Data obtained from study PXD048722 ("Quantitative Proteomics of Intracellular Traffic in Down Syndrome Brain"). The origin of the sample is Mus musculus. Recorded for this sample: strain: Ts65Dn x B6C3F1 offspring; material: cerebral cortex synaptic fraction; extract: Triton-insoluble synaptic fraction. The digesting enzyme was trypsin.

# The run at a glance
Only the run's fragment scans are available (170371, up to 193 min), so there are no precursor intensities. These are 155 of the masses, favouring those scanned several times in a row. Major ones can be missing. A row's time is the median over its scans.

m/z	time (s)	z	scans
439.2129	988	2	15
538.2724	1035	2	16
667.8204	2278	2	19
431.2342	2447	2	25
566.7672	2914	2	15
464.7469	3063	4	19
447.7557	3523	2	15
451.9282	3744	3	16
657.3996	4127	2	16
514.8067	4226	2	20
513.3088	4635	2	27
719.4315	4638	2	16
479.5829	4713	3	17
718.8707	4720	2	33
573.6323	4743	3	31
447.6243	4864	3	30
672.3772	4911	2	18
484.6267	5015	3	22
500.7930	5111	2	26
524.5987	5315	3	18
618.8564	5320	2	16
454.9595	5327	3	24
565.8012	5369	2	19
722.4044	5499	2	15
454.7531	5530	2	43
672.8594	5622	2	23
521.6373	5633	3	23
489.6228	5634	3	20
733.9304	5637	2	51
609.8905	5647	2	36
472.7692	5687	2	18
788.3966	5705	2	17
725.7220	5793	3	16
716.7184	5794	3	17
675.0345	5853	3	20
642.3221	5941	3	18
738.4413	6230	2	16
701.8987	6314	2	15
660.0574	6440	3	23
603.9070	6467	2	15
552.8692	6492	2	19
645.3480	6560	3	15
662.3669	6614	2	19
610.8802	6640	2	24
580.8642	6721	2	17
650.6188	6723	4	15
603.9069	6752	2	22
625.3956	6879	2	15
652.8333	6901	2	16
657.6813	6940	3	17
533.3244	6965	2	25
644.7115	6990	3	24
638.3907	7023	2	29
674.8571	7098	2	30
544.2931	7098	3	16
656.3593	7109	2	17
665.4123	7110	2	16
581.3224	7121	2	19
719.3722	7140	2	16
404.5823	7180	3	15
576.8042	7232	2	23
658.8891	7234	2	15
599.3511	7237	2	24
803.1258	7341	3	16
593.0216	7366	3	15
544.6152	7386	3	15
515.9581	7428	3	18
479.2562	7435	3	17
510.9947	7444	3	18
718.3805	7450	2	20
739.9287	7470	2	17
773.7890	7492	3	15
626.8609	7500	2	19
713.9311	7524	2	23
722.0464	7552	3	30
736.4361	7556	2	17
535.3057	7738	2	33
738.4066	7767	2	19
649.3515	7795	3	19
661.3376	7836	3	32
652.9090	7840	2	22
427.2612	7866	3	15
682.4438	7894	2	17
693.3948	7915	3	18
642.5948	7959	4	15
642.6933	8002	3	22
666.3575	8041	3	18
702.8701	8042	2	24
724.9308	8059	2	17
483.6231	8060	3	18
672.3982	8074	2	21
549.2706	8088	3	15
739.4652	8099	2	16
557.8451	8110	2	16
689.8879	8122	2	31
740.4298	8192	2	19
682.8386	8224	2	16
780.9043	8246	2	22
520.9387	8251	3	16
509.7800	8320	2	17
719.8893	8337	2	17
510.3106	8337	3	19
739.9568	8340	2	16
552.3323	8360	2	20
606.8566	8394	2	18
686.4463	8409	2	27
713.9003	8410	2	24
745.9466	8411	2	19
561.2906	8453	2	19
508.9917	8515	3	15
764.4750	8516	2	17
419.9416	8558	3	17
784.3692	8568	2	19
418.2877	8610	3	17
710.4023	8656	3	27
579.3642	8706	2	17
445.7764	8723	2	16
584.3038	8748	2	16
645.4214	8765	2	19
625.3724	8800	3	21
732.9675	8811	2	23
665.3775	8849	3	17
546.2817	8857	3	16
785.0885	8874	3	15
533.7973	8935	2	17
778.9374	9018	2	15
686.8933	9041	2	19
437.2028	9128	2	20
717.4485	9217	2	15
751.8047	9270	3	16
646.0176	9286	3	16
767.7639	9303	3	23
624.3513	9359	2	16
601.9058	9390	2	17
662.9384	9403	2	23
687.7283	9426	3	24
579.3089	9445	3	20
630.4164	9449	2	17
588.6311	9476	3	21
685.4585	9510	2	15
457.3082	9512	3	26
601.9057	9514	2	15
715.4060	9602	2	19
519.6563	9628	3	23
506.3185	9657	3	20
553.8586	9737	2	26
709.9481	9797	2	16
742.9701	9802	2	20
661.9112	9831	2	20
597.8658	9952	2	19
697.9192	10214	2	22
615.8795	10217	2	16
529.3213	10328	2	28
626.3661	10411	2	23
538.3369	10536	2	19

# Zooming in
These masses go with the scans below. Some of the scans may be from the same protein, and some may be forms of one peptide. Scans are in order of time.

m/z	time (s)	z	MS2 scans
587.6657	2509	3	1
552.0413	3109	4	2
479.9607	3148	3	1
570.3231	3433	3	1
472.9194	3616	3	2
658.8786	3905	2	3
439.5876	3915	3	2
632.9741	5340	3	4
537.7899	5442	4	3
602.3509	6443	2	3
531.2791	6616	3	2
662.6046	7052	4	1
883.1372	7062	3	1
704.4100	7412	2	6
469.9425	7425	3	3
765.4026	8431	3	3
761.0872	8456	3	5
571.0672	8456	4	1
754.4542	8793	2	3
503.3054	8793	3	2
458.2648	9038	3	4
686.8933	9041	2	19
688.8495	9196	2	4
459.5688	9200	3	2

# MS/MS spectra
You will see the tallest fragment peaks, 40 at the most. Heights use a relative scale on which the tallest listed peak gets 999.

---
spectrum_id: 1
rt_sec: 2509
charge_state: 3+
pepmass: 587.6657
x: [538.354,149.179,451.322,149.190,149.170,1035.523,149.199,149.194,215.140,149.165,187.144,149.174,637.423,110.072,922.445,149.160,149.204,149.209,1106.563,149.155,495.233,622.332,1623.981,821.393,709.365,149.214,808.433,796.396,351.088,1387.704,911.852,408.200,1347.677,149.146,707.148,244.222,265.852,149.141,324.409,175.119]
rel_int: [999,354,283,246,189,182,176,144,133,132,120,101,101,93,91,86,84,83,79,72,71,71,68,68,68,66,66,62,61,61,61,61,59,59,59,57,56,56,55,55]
Matched peaks: y1 +K[TMTpro] 451.322, y2 +S 538.354, y3 +V 637.423, b2 +IT 215.140, b6 622.332, b7 +S 709.365, b8 +V 808.433, b11-H2O 1035.523, b12-H2O 1106.563, a2 187.144, internal AAQH 408.200, immonium H 110.072
Rank 1: ITAAQHSVTGSAVSK[TMTpro] [99%]

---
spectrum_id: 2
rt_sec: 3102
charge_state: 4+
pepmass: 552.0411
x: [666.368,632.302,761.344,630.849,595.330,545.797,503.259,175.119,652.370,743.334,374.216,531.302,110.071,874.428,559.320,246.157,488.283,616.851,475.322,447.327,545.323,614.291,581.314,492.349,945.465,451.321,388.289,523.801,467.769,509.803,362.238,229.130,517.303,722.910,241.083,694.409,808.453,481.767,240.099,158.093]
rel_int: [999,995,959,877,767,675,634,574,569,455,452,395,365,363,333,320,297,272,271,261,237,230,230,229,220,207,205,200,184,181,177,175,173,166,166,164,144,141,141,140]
Matched peaks: y1 +R 175.119, y2 +A 246.157, y3 +Q 374.216, y4 +E 503.259, y5 +E 632.302, y6 +E 761.344, y7 +L 874.428, y8 +A 945.465, b6++ 531.302, b7++ +Q 595.330, b8++ +A 630.849, b9++ +A 666.368, b10++ +L 722.910, y1-NH3 158.093, y2-NH3 229.130, y5-H2O 614.291, y6-H2O 743.334
Rank 1: VDEREK[TMTpro]QAALEEEQAR [99%]

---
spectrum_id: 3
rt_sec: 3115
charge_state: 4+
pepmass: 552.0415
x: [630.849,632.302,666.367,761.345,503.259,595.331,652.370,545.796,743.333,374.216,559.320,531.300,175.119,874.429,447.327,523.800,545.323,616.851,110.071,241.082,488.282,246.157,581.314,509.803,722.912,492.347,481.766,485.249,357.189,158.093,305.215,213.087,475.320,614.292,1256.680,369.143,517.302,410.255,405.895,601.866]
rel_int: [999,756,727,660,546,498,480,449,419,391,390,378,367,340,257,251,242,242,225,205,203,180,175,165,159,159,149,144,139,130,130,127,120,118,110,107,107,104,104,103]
The same precursor as scan 2 and at about the same time. The peaks in common include scan 2's b10++, y1, y2, y3, y4, y5, y6 and y7.
Matched peaks: y1 +R 175.119, y2 +A 246.157, y3 +Q 374.216, y4 +E 503.259, y5 +E 632.302, y6 +E 761.345, y7 +L 874.429, b6++ 531.300, b7++ +Q 595.331, b8++ +A 630.849, b9++ +A 666.367, b10++ +L 722.912, y1-NH3 158.093, y3-NH3 357.189, y4-H2O 485.249, y5-H2O 614.292, y6-H2O 743.333, intact tag 305.215
Rank 1: VDEREK[TMTpro]QAALEEEQAR [99%]

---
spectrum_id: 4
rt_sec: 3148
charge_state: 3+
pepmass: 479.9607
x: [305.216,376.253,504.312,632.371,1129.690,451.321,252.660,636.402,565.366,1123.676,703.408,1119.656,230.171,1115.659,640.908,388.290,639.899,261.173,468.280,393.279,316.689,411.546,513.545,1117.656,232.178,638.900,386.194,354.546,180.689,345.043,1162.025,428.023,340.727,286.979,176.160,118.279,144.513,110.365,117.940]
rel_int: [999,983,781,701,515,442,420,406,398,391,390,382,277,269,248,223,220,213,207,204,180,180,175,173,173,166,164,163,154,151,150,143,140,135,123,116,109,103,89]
Matched peaks: y1 +K[TMTpro] 451.321, y2 +N 565.366, y3 +A 636.402, b1 +[TMTpro]-A 376.253, b2 +Q 504.312, b3 +Q 632.371, b4 +A 703.408, intact tag 305.216
Rank 1: [TMTpro]-AQQAVANK[TMTpro] [99%]

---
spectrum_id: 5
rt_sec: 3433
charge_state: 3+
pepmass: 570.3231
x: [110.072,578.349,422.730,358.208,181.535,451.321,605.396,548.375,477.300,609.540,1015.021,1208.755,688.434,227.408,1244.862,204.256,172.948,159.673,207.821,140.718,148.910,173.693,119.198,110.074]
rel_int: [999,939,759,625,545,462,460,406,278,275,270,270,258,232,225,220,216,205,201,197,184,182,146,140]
Matched peaks: y1 +K[TMTpro] 451.321, y2 +P 548.375, y3 +G 605.396, b2 +[TMTpro]-AT 477.300, b3 +T 578.349, b4++ +H 358.208, b5++ +E 422.730, y4-CH4SO 688.434, immonium H 110.072
Rank 1: [TMTpro]-ATTHEIM[Oxidation]GPK[TMTpro] [99%]

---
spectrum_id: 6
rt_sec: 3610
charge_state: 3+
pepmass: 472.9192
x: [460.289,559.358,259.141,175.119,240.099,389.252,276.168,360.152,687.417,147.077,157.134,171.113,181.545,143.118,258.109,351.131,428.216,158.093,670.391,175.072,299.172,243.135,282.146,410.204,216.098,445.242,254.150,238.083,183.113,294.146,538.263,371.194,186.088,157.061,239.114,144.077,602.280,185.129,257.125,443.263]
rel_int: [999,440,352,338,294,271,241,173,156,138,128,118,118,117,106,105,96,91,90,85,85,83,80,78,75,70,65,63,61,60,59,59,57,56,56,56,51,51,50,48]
Matched peaks: y1 +R 175.119, y2 +T 276.168, y3 +I 389.252, y4 +A 460.289, y5 +V 559.358, y6 +Q 687.417, b2 +SS 175.072, b4 +QG 360.152, b6 +LE 602.280, y1-NH3 158.093, y2-NH3 259.141, y4-NH3 443.263, y6-NH3 670.391, b2-H2O 157.061, a2 147.077, internal GL-CO 143.118, internal AI-CO 157.134, internal GL 171.113, internal AI 185.129, internal QG 186.088, internal SQ 216.098, internal EQ-H2O 240.099, internal LE 243.135, internal QQ 257.125, internal EQ 258.109, internal QGL 299.172, internal LEQ 371.194, internal QGLE 428.216
Rank 1: SSQGLEQQVAITR [99%]

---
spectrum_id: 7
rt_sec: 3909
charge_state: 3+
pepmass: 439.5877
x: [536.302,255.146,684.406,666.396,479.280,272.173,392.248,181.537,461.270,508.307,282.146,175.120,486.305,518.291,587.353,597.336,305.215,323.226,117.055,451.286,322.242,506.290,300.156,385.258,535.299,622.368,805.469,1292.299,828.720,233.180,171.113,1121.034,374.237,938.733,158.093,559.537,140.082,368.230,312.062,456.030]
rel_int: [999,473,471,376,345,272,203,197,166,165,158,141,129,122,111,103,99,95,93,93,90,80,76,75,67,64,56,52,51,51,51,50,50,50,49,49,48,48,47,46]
Matched peaks: y1 +R 175.120, y2 +P 272.173, y3 +I 385.258, y4 +T 486.305, y5 +T 587.353, y6 +P 684.406, b1 +[TMTpro]-S 392.248, b2 +S 479.280, b3 +G 536.302, y1-NH3 158.093, y2-NH3 255.146, y3-NH3 368.230, y6-H2O 666.396, b2-H2O 461.270, b3-H2O 518.291, a2 451.286, a3 508.307, internal PTT-H2O 282.146, internal PTT 300.156, intact tag 305.215
Rank 1: [TMTpro]-SSGPPTTIPR [99%]

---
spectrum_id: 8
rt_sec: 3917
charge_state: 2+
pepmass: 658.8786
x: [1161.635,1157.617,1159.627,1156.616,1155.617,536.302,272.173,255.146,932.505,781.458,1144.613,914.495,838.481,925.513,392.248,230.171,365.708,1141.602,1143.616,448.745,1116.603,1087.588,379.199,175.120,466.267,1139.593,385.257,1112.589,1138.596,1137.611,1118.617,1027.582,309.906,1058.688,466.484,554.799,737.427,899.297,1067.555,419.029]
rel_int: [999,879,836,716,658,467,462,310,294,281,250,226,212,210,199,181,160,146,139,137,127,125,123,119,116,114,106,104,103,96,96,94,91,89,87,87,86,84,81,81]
The same neutral mass as scan 7, in a different charge state and at about the same time. Recurring here: that scan's b1, b3, y1, y2 and y3.
Matched peaks: y1 +R 175.120, y2 +P 272.173, y3 +I 385.257, y7 781.458, y8 +G 838.481, y9 +S 925.513, b1 +[TMTpro]-S 392.248, b3 +SG 536.302, b7 932.505, y2-NH3 255.146, b7-H2O 914.495, b8-H2O 1027.582
Rank 1: [TMTpro]-SSGPPTTIPR [99%]

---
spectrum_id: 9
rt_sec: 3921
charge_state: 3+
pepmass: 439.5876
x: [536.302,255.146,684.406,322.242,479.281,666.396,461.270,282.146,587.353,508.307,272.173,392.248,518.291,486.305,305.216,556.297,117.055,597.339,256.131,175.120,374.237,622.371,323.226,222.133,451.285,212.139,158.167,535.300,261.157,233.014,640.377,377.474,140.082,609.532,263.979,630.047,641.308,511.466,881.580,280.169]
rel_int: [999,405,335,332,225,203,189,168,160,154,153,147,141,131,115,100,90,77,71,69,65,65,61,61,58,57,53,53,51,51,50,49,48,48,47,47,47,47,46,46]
Same precursor as scan 7 and at about the same time. The peaks in common include scan 7's b1, b2, b3, y1, y2, y4, y5 and y6.
Matched peaks: y1 +R 175.120, y2 +P 272.173, y4 +TI 486.305, y5 +T 587.353, y6 +P 684.406, y7+++ +P 261.157, b1 +[TMTpro]-S 392.248, b2 +S 479.281, b3 +G 536.302, y2-NH3 255.146, y6-H2O 666.396, b2-H2O 461.270, b3-H2O 518.291, a2 451.285, a3 508.307, intact tag 305.216
Rank 1: [TMTpro]-SSGPPTTIPR [99%]

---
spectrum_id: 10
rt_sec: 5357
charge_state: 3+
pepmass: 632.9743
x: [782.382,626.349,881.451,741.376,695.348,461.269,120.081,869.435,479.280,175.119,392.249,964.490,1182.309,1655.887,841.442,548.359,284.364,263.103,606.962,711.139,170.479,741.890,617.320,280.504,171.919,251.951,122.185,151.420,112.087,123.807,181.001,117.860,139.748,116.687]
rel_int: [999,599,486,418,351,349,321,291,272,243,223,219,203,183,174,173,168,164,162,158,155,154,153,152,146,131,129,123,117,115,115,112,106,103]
Matched peaks: y1 +R 175.119, y6 695.348, y7 +S 782.382, y8 +V 881.451, b1 +[TMTpro]-S 392.249, b2 +S 479.280, b3 +F 626.349, b4 +D 741.376, b5 +Q 869.435, y9-CH4SO 964.490, b2-H2O 461.269, a5 841.442, internal FD 263.103, immonium R-NH3 112.087, immonium F 120.081
Rank 1: [TMTpro]-SSFDQM[Oxidation]VSGTSFQR [99%]

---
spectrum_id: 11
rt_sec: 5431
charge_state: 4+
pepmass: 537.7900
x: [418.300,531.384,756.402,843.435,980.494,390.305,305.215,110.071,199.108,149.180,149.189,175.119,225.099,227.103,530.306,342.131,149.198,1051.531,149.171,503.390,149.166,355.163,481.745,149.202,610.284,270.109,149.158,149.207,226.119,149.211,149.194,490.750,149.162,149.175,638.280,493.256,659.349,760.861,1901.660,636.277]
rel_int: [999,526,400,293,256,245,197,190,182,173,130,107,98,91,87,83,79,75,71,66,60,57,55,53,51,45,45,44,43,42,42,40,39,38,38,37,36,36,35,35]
Matched peaks: y1 +R 175.119, y4 +QVQ 530.306, y5 +E 659.349, y6 +P 756.402, y7 +S 843.435, y8 +H 980.494, y8++ 490.750, y9 +A 1051.531, y14++ 760.861, b1 +[TMTpro]-L 418.300, b2 +I 531.384, y8-H2O++ 481.745, a1 390.305, a2 503.390, internal PE-CO 199.108, internal HS 225.099, internal GPA 226.119, internal PE 227.103, internal DGP 270.109, internal PED 342.131, internal PEQ 355.163, immonium H 110.071, intact tag 305.215
Rank 1: [TMTpro]-LIPEDGPAAHSPEQVQR [99%]

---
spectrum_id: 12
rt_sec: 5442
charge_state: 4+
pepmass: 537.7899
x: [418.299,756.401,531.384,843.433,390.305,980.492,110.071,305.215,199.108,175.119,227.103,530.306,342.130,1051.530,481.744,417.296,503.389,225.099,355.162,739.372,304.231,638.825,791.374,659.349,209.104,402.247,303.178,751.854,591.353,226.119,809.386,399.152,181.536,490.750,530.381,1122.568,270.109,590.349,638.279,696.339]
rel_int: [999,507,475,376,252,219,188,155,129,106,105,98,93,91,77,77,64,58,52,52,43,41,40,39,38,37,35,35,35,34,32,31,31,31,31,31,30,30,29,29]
Same precursor as scan 11 and at about the same time. Shared peaks include that scan's y1, y4, y5, y6, y7, y8, y8++ and y9.
Matched peaks: y1 +R 175.119, y2 +Q 303.178, y3 +V 402.247, y4 +Q 530.306, y5 +E 659.349, y6 +P 756.401, y7 +S 843.433, y8 +H 980.492, y8++ 490.750, y9 +A 1051.530, y10 +A 1122.568, y12++ +GP 638.825, y13++ +D 696.339, y15++ +PE 809.386, b1 +[TMTpro]-L 418.299, b2 +I 531.384, y6-NH3 739.372, y8-H2O++ 481.744, y14-H2O++ 751.854, a1 390.305, a2 503.389, internal PE-CO 199.108, internal AH 209.104, internal HS 225.099, internal GPA 226.119, internal PE 227.103, internal DGP 270.109, internal PED 342.130, internal PEQ 355.162, internal PEDG 399.152, immonium H 110.071, intact tag 305.215
Rank 1: [TMTpro]-LIPEDGPAAHSPEQVQR [99%]

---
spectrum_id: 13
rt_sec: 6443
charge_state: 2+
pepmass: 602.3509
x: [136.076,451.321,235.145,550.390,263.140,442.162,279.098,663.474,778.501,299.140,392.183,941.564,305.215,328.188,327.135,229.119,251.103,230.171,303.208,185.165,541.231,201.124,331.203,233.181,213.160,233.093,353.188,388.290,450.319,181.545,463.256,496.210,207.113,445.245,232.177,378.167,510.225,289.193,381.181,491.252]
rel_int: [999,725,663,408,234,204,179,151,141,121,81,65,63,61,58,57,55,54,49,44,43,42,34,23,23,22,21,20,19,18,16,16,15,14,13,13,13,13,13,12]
Matched peaks: y1 +K[TMTpro] 451.321, y2 +V 550.390, y3 +L 663.474, y4 +D 778.501, y5 +Y 941.564, b2 +VY 263.140, b4 +YD 541.231, a2 235.145, internal LV-CO 185.165, internal DL-CO 201.124, internal LV 213.160, internal DL 229.119, internal YD-CO 251.103, internal YD 279.098, internal YY-CO 299.140, internal YY 327.135, internal DLV 328.188, internal YDL 392.183, internal YYD 442.162, internal YDLV 491.252, immonium Y 136.076, intact tag 305.215
Rank 1: VYYDLVK[TMTpro] [98%]

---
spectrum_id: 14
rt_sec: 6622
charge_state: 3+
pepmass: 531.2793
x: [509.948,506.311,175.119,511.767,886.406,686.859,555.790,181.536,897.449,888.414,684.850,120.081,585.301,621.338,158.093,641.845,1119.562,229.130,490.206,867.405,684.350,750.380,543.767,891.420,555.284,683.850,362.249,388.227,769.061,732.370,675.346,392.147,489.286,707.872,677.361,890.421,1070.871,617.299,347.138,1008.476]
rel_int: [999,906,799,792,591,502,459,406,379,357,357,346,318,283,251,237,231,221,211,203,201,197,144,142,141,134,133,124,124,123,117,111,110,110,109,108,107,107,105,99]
Matched peaks: y1 +R 175.119, y4 +FLA 506.311, y5 +D 621.338, y6 +E 750.380, y7 +F 897.449, b6++ 543.767, b7++ +F 617.299, y1-NH3 158.093, y2-NH3 229.130, y4-NH3 489.286, y6-H2O 732.370, prec-CH4SO+++ 509.948, internal FED 392.147, immonium F 120.081
Rank 1: [TMTpro]-SM[Oxidation]RFEDFLAR [99%]

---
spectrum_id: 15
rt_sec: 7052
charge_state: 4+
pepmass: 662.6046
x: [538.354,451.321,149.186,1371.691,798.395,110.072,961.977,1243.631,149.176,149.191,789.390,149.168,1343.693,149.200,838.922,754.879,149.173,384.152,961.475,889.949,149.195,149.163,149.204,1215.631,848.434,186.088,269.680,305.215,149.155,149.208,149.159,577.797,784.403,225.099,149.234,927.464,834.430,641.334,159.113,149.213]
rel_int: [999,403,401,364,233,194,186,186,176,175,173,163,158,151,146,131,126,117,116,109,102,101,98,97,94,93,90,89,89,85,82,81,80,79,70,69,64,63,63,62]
Matched peaks: y1 +K[TMTpro] 451.321, y2 +S 538.354, y2++ 269.680, b12 1243.631, b13 +Q 1371.691, b14++ +H 754.879, b15++ +S 798.395, b4-H2O 384.152, b11-H2O++ 577.797, b15-H2O++ 789.390, b16-H2O++ 838.922, b19-H2O++ 961.475, a12 1215.631, a13 1343.693, internal GQ 186.088, internal HS 225.099, immonium H 110.072, intact tag 305.215, b19-H2O++ isotope 961.977
Rank 1: [Acetyl]-SGQSLTDRITAAQHSVTGSAVSK[TMTpro] [90%]

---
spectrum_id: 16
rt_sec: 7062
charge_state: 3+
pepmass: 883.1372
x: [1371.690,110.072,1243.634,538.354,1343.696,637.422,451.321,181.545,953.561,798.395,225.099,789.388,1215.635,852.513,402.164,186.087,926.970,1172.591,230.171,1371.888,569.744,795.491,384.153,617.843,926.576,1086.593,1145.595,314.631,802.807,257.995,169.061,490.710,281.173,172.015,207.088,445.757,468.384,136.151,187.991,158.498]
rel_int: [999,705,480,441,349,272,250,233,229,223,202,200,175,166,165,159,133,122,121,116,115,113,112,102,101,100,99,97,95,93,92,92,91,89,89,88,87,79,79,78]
Same neutral mass as scan 15, in a different charge state and at about the same time. Shared peaks include scan 15's b12, b13, b15++, y1 and y2.
Matched peaks: y1 +K[TMTpro] 451.321, y2 +S 538.354, y3 +V 637.422, y5 +SA 795.491, y6 +G 852.513, y7 +T 953.561, b4 402.164, b11 1172.591, b12 +A 1243.634, b13 +Q 1371.690, b15++ +HS 798.395, b18++ +VTG 926.970, b2-H2O 169.061, b4-H2O 384.153, b15-H2O++ 789.388, a12 1215.635, a13 1343.696, internal GQ 186.087, internal HS-H2O 207.088, internal HS 225.099, immonium H 110.072
Rank 1: [Acetyl]-SGQSLTDRITAAQHSVTGSAVSK[TMTpro] [99%]

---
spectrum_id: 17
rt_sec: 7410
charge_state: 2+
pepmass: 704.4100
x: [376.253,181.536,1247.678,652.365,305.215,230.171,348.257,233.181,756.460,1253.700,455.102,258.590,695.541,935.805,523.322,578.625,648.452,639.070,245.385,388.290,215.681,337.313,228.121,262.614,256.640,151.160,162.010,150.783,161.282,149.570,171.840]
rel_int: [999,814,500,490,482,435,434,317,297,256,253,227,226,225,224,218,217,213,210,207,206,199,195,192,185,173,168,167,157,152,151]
Matched peaks: y4 756.460, b1 +[TMTpro]-A 376.253, b2 +F 523.322, b3 +E 652.365, a1 348.257, intact tag 305.215
Rank 1: [TMTpro]-AFEGK[TMTpro]TF [90%]

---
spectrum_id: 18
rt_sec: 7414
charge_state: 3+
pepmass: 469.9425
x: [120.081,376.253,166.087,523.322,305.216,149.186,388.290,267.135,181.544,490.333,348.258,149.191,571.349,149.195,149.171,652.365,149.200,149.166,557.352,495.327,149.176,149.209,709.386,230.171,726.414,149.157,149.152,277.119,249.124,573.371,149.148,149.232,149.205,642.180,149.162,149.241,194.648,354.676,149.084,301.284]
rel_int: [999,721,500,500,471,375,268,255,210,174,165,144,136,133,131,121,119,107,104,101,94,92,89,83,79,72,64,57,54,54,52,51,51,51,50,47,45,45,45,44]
The same neutral mass as scan 17, in a different charge state and at about the same time. The peaks in common include scan 17's b1, b2 and b3.
Matched peaks: y1 +F 166.087, y2 +T 267.135, b1 +[TMTpro]-A 376.253, b2 +F 523.322, b3 +E 652.365, b4 +G 709.386, b5++ +K[TMTpro] 571.349, y2-H2O 249.124, a1 348.258, a2 495.327, internal FE 277.119, internal GK[TMTpro] 490.333, immonium F 120.081, intact tag 305.216
Rank 1: [TMTpro]-AFEGK[TMTpro]TF [99%]

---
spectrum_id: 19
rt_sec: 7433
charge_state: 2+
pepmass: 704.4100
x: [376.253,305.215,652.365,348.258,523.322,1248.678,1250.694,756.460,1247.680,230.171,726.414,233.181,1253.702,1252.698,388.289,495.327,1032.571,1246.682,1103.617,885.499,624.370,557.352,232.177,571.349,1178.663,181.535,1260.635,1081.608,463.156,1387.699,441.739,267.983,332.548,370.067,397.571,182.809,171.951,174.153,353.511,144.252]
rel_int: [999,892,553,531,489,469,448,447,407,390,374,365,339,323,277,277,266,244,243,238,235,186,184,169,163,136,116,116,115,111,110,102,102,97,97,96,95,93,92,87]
The same precursor as scan 17 and at about the same time. Shared peaks include that scan's b1, b2, b3 and y4.
Matched peaks: y4 756.460, y5 +E 885.499, y6 +F 1032.571, b1 +[TMTpro]-A 376.253, b2 +F 523.322, b3 +E 652.365, b5++ +GK[TMTpro] 571.349, a1 348.258, a2 495.327, a3 624.370, intact tag 305.215
Rank 1: [TMTpro]-AFEGK[TMTpro]TF [95%]

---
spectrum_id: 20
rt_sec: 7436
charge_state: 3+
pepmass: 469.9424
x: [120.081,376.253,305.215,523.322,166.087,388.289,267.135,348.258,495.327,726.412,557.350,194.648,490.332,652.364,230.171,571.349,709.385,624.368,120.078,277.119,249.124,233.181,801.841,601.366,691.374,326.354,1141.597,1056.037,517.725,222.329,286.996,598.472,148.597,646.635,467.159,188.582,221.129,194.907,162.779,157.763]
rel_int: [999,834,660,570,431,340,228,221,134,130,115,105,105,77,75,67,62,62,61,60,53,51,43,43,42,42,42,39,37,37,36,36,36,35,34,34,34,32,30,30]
The same neutral mass as scan 17, at another charge and at about the same time. Recurring here: scan 17's b1, b2 and b3.
Matched peaks: y1 +F 166.087, y2 +T 267.135, b1 +[TMTpro]-A 376.253, b2 +F 523.322, b3 +E 652.364, b4 +G 709.385, b5++ +K[TMTpro] 571.349, y2-H2O 249.124, b4-H2O 691.374, a1 348.258, a2 495.327, a3 624.368, internal FE 277.119, internal GK[TMTpro] 490.332, immonium F 120.081, intact tag 305.215
Rank 1: [TMTpro]-AFEGK[TMTpro]TF [99%]

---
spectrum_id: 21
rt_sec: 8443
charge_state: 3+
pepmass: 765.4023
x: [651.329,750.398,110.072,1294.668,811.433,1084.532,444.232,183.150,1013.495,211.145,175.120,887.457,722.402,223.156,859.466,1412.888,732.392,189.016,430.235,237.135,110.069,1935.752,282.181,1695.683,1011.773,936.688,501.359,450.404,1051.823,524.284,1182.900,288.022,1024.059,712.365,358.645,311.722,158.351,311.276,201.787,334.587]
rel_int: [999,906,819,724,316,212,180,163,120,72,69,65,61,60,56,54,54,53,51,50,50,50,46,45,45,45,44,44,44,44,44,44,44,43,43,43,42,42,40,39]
Matched peaks: y1 +R 175.120, y4 +FTT 524.284, y6 +ST 712.365, y7 +V 811.433, y9 +SD 1013.495, y10 +A 1084.532, y12 +PI 1294.668, b4 651.329, b5 +V 750.398, b6 +H 887.457, b6++ 444.232, b5-H2O 732.392, a5 722.402, a6 859.466, internal LP-CO 183.150, internal LP 211.145, internal VH 237.135, internal PIA 282.181, immonium H 110.072
Rank 1: [TMTpro]-SSGDVHLPIASDVSTFTTR [99%]

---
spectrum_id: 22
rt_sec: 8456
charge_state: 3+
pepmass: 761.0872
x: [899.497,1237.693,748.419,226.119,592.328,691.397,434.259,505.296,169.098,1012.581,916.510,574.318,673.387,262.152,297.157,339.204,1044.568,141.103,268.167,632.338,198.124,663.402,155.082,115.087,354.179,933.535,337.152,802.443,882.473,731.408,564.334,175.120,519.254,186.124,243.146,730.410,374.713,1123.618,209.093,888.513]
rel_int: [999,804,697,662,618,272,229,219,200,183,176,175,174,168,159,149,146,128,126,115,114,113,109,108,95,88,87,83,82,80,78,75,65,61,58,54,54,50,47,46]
Matched peaks: y1 +R 175.120, y2 +S 262.152, y4 +QE 519.254, y5 +L 632.338, y6 +V 731.408, y7 +A 802.443, y8 +P 899.497, y9 +L 1012.581, y11 +PQ 1237.693, b1 +[TMTpro]-E 434.259, b2 +A 505.296, b3 +S 592.328, b4 +V 691.397, b5 +G 748.419, b7 +PA 916.510, b8 +Q 1044.568, y8-NH3 882.473, b3-H2O 574.318, b4-H2O 673.387, b5-H2O 730.410, b9-H2O 1123.618, a3 564.334, a4 663.402, a7 888.513, internal PA-CO 141.103, internal GP 155.082, internal PA 169.098, internal QP-CO 198.124, internal QP 226.119, internal PAV 268.167, internal PAQ 297.157, internal PQL 339.204, internal QPQ 354.179
Rank 1: [TMTpro]-EASVGPAQPQLPAVLQESR [99%]

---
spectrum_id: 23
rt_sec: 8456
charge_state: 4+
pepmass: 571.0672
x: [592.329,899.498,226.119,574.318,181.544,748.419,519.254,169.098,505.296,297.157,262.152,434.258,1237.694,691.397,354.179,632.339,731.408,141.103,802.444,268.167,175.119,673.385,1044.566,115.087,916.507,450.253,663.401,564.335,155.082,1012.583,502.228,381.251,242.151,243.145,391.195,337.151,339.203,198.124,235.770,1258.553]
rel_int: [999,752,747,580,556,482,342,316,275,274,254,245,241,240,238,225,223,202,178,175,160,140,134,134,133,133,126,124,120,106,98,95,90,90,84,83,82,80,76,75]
Same neutral mass as scan 22, in a different charge state and at about the same time. Recurring here: that scan's y2, y4, y5, y6, y7, y8, y9 and y11.
Matched peaks: y1 +R 175.119, y2 +S 262.152, y3 +E 391.195, y4 +Q 519.254, y5 +L 632.339, y6 +V 731.408, y7 +A 802.444, y8 +P 899.498, y8++ 450.253, y9 +L 1012.583, y11 +PQ 1237.694, b1 +[TMTpro]-E 434.258, b2 +A 505.296, b3 +S 592.329, b4 +V 691.397, b5 +G 748.419, b7 +PA 916.507, b8 +Q 1044.566, y4-NH3 502.228, b3-H2O 574.318, b4-H2O 673.385, a3 564.335, a4 663.401, internal PA-CO 141.103, internal GP 155.082, internal PA 169.098, internal QP-CO 198.124, internal QP 226.119, internal QL 242.151, internal PAV 268.167, internal PAQ 297.157, internal PQL 339.203, internal QPQ 354.179, internal LPAV 381.251
Rank 1: [TMTpro]-EASVGPAQPQLPAVLQESR [99%]

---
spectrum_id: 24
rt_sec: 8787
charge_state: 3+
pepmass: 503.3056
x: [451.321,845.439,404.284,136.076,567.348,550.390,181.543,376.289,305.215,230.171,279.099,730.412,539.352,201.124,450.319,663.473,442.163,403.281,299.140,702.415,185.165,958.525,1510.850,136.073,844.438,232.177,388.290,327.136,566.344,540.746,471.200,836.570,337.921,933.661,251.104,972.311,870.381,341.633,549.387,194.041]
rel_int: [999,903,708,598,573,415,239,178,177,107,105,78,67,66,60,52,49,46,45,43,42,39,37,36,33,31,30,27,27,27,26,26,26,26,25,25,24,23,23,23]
Against scan 13, this peptide measures about 304.21 Da heavier. The peaks in common include scan 13's y1, y2 and y3. Shifted by that mass: scan 13's b2 to 567.348, b4 to 845.439.
Matched peaks: y1 +K[TMTpro] 451.321, y2 +V 550.390, y3 +L 663.473, b1 +[TMTpro]-V 404.284, b2 +Y 567.348, b3 +Y 730.412, b4 +D 845.439, b5 +L 958.525, a1 376.289, a2 539.352, a3 702.415, internal YD-CO 251.104, internal YD 279.099, internal YY-CO 299.140, internal YY 327.136, internal YYD 442.163, immonium Y 136.076, intact tag 305.215
Rank 1: [TMTpro]-VYYDLVK[TMTpro] [99%]

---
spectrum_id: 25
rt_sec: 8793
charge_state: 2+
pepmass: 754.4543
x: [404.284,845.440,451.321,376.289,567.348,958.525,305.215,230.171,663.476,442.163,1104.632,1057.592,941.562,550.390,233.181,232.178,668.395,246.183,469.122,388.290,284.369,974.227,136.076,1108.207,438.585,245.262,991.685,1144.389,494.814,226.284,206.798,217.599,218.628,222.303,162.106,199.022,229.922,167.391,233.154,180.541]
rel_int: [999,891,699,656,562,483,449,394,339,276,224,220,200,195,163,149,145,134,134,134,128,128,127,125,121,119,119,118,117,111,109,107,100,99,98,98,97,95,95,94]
The same neutral mass as scan 24, at another charge and at about the same time. Recurring here: that scan's b1, b2, b4, b5, y1, y2 and y3.
Matched peaks: y1 +K[TMTpro] 451.321, y2 +V 550.390, y3 +L 663.476, y5 +YD 941.562, y6 +Y 1104.632, b1 +[TMTpro]-V 404.284, b2 +Y 567.348, b4 +YD 845.440, b5 +L 958.525, b6 +V 1057.592, a1 376.289, internal YYD 442.163, immonium Y 136.076, intact tag 305.215
Rank 1: [TMTpro]-VYYDLVK[TMTpro] [99%]

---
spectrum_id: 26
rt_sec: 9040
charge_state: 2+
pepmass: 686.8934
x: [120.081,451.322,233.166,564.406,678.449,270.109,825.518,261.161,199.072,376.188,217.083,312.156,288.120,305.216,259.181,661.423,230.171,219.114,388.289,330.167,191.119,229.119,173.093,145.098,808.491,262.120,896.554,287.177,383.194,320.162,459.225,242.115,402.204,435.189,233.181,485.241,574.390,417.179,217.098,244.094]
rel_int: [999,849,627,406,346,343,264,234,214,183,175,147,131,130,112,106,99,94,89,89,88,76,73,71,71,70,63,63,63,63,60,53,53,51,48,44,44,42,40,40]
Matched peaks: y1 +K[TMTpro] 451.322, y2 +L 564.406, y3 +N 678.449, y4 +F 825.518, y5 +A 896.554, b2 +FL 261.161, b3 +D 376.188, y3-NH3 661.423, y4-NH3 808.491, b4-H2O 459.225, a2 233.166, internal TA-CO 145.098, internal TA 173.093, internal AF-CO 191.119, internal DT-H2O 199.072, internal DT 217.083, internal AF 219.114, internal LD 229.119, internal FN 262.120, internal DTA-H2O 270.109, internal DTA 288.120, internal LDT-H2O 312.156, internal TAF 320.162, internal LDT 330.167, internal DTAF 435.189, immonium F 120.081, intact tag 305.216
Rank 1: FLDTAFNLK[TMTpro] [99%]

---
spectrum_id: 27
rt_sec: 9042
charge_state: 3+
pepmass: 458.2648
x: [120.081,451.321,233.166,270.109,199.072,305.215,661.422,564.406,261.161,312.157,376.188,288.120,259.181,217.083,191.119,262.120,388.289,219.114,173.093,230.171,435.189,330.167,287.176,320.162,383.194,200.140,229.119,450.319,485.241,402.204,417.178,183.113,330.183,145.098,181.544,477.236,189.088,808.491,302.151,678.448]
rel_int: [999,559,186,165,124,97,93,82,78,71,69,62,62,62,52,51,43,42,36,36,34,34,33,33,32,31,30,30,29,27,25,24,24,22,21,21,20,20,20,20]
The same neutral mass as scan 26, in a different charge state and at about the same time. The peaks in common include that scan's b2, b3, y1, y2 and y3.
Matched peaks: y1 +K[TMTpro] 451.321, y2 +L 564.406, y3 +N 678.448, b2 +FL 261.161, b3 +D 376.188, b4 +T 477.236, y3-NH3 661.422, y4-NH3 808.491, a2 233.166, internal TA-CO 145.098, internal TA 173.093, internal DT-CO 189.088, internal AF-CO 191.119, internal DT-H2O 199.072, internal DT 217.083, internal AF 219.114, internal LD 229.119, internal FN 262.120, internal DTA-H2O 270.109, internal DTA 288.120, internal TAF-H2O 302.151, internal LDT-H2O 312.157, internal TAF 320.162, internal LDT 330.167, internal DTAF 435.189, immonium F 120.081, intact tag 305.215
Rank 1: FLDTAFNLK[TMTpro] [99%]

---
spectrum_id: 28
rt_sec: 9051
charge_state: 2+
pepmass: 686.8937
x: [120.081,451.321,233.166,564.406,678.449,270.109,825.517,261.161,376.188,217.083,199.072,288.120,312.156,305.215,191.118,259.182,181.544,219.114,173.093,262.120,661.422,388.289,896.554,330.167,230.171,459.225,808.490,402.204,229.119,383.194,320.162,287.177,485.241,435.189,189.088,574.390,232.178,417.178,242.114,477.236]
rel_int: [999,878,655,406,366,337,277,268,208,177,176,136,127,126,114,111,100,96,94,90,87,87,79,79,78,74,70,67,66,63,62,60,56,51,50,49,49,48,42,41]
The same neutral mass as scan 27, in a different charge state and at about the same time. Shared peaks include scan 27's b2, b3, b4, y1, y2 and y3.
Matched peaks: y1 +K[TMTpro] 451.321, y2 +L 564.406, y3 +N 678.449, y4 +F 825.517, y5 +A 896.554, b2 +FL 261.161, b3 +D 376.188, b4 +T 477.236, y3-NH3 661.422, y4-NH3 808.490, b4-H2O 459.225, a2 233.166, internal TA 173.093, internal DT-CO 189.088, internal AF-CO 191.118, internal DT-H2O 199.072, internal DT 217.083, internal AF 219.114, internal LD 229.119, internal FN 262.120, internal DTA-H2O 270.109, internal DTA 288.120, internal LDT-H2O 312.156, internal TAF 320.162, internal LDT 330.167, internal DTAF 435.189, immonium F 120.081, intact tag 305.215
Rank 1: FLDTAFNLK[TMTpro] [99%]

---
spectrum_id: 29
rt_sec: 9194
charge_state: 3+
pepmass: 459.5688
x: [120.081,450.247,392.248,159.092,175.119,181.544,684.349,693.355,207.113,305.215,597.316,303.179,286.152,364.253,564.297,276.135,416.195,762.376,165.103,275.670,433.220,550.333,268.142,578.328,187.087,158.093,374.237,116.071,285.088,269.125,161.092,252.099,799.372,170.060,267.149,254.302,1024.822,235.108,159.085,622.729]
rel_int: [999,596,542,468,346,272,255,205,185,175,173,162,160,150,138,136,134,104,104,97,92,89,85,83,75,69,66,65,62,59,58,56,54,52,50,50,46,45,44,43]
Matched peaks: y1 +R 175.119, y2 +Q 303.179, y3 +F 450.247, y4 +F 597.316, y5 +S 684.349, y6 +D 799.372, b1 +[TMTpro]-S 392.248, b2 +W 578.328, b3 +D 693.355, y1-NH3 158.093, y2-NH3 286.152, y3-NH3 433.220, b4-H2O 762.376, a1 364.253, a2 550.333, internal SF-CO 207.113, internal SF 235.108, internal FQ 276.135, immonium F 120.081, immonium W 159.092, intact tag 305.215
Rank 1: [TMTpro]-SWDSFFQR [99%]

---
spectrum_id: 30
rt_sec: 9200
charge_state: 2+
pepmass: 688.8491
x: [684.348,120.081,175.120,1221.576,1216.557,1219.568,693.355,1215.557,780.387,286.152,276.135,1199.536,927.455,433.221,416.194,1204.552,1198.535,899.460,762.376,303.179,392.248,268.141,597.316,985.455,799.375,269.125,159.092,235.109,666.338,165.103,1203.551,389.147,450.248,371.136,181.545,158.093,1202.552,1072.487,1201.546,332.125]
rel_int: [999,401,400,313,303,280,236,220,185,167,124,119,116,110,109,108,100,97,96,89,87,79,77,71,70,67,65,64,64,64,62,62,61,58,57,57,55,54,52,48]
The same neutral mass as scan 29, at another charge and at about the same time. Shared peaks include that scan's b1, b3, y1, y2, y3, y4, y5 and y6.
Matched peaks: y1 +R 175.120, y2 +Q 303.179, y3 +F 450.248, y4 +F 597.316, y5 +S 684.348, y6 +D 799.375, y7 +W 985.455, b1 +[TMTpro]-S 392.248, b3 +WD 693.355, b4 +S 780.387, b5 +F 927.455, y1-NH3 158.093, y2-NH3 286.152, y3-NH3 433.221, y5-H2O 666.338, b4-H2O 762.376, a5 899.460, internal SF 235.109, internal FQ 276.135, internal WDS-H2O 371.136, internal WDS 389.147, immonium F 120.081, immonium W 159.092
Rank 1: [TMTpro]-SWDSFFQR [99%]

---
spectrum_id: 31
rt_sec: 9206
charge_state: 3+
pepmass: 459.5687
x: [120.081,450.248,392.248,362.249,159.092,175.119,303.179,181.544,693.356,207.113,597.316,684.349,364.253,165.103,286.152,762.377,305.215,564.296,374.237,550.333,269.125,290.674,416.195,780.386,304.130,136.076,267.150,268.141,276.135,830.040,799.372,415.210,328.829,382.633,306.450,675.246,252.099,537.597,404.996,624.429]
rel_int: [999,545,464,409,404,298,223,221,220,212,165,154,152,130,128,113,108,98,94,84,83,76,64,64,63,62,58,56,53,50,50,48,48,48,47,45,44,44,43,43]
The same precursor as scan 29 and at about the same time. Recurring here: that scan's b1, b3, y1, y2, y3, y4, y5 and y6.
Matched peaks: y1 +R 175.119, y2 +Q 303.179, y3 +F 450.248, y4 +F 597.316, y5 +S 684.349, y6 +D 799.372, b1 +[TMTpro]-S 392.248, b3 +WD 693.356, b4 +S 780.386, y2-NH3 286.152, b4-H2O 762.377, a1 364.253, a2 550.333, internal FQ 276.135, immonium F 120.081, immonium W 159.092, intact tag 305.215
Rank 1: [TMTpro]-SWDSFFQR [99%]

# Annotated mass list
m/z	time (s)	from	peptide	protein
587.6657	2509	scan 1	ITAAQHSVTGSAVSK[TMTpro]	Picalm
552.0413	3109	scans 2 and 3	VDEREK[TMTpro]QAALEEEQAR	Picalm
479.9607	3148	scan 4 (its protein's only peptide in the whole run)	[TMTpro]-AQQAVANK[TMTpro]	Stau2 (rests on one peptide)
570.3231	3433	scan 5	[TMTpro]-ATTHEIM[Oxidation]GPK[TMTpro]	Picalm
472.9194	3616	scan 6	SSQGLEQQVAITR	Ogdhl
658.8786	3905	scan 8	[TMTpro]-SSGPPTTIPR	Ogdhl
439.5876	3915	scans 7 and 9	[TMTpro]-SSGPPTTIPR	Ogdhl
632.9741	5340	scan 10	[TMTpro]-SSFDQM[Oxidation]VSGTSFQR	Ogdhl
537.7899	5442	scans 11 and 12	[TMTpro]-LIPEDGPAAHSPEQVQR	Ogdhl
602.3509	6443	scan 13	VYYDLVK[TMTpro]	Ogdhl
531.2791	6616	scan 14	[TMTpro]-SM[Oxidation]RFEDFLAR	Ogdhl
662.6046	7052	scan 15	[Acetyl]-SGQSLTDRITAAQHSVTGSAVSK[TMTpro]	Picalm
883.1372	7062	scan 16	[Acetyl]-SGQSLTDRITAAQHSVTGSAVSK[TMTpro]	Picalm
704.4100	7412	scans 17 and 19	[TMTpro]-AFEGK[TMTpro]TF	Ogdhl
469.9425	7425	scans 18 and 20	[TMTpro]-AFEGK[TMTpro]TF	Ogdhl
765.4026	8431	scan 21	[TMTpro]-SSGDVHLPIASDVSTFTTR	Picalm
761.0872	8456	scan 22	[TMTpro]-EASVGPAQPQLPAVLQESR	Ogdhl
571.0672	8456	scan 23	[TMTpro]-EASVGPAQPQLPAVLQESR	Ogdhl
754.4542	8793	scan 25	[TMTpro]-VYYDLVK[TMTpro]	Ogdhl
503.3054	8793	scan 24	[TMTpro]-VYYDLVK[TMTpro]	Ogdhl
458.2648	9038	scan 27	FLDTAFNLK[TMTpro]	Ogdhl
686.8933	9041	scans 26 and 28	FLDTAFNLK[TMTpro]	Ogdhl
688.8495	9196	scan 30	[TMTpro]-SWDSFFQR	Ogdhl
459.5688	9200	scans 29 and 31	[TMTpro]-SWDSFFQR	Ogdhl

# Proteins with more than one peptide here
- Scans 1, 2, 3, 5, 15, 16 and 21: 5 peptides of Phosphatidylinositol-binding clathrin assembly protein (Picalm, Q7M6Y3). These scans cover residues 2-24, 29-38, 319-334 and 443-461 of its 660 residues.
- Scans 6, 7, 8, 9, 10, 11, 12, 13, 14, 17, 18, 19, 20, 22, 23, 24, 25, 26, 27, 28, 29, 30 and 31: 10 peptides of 2-oxoglutarate dehydrogenase-like, mitochondrial (Ogdhl, E9Q7L0). These scans cover residues 33-42, 69-76, 80-98, 267-276, 875-905, 913-919, 922-934 and 1014-1029 of its 1029 residues.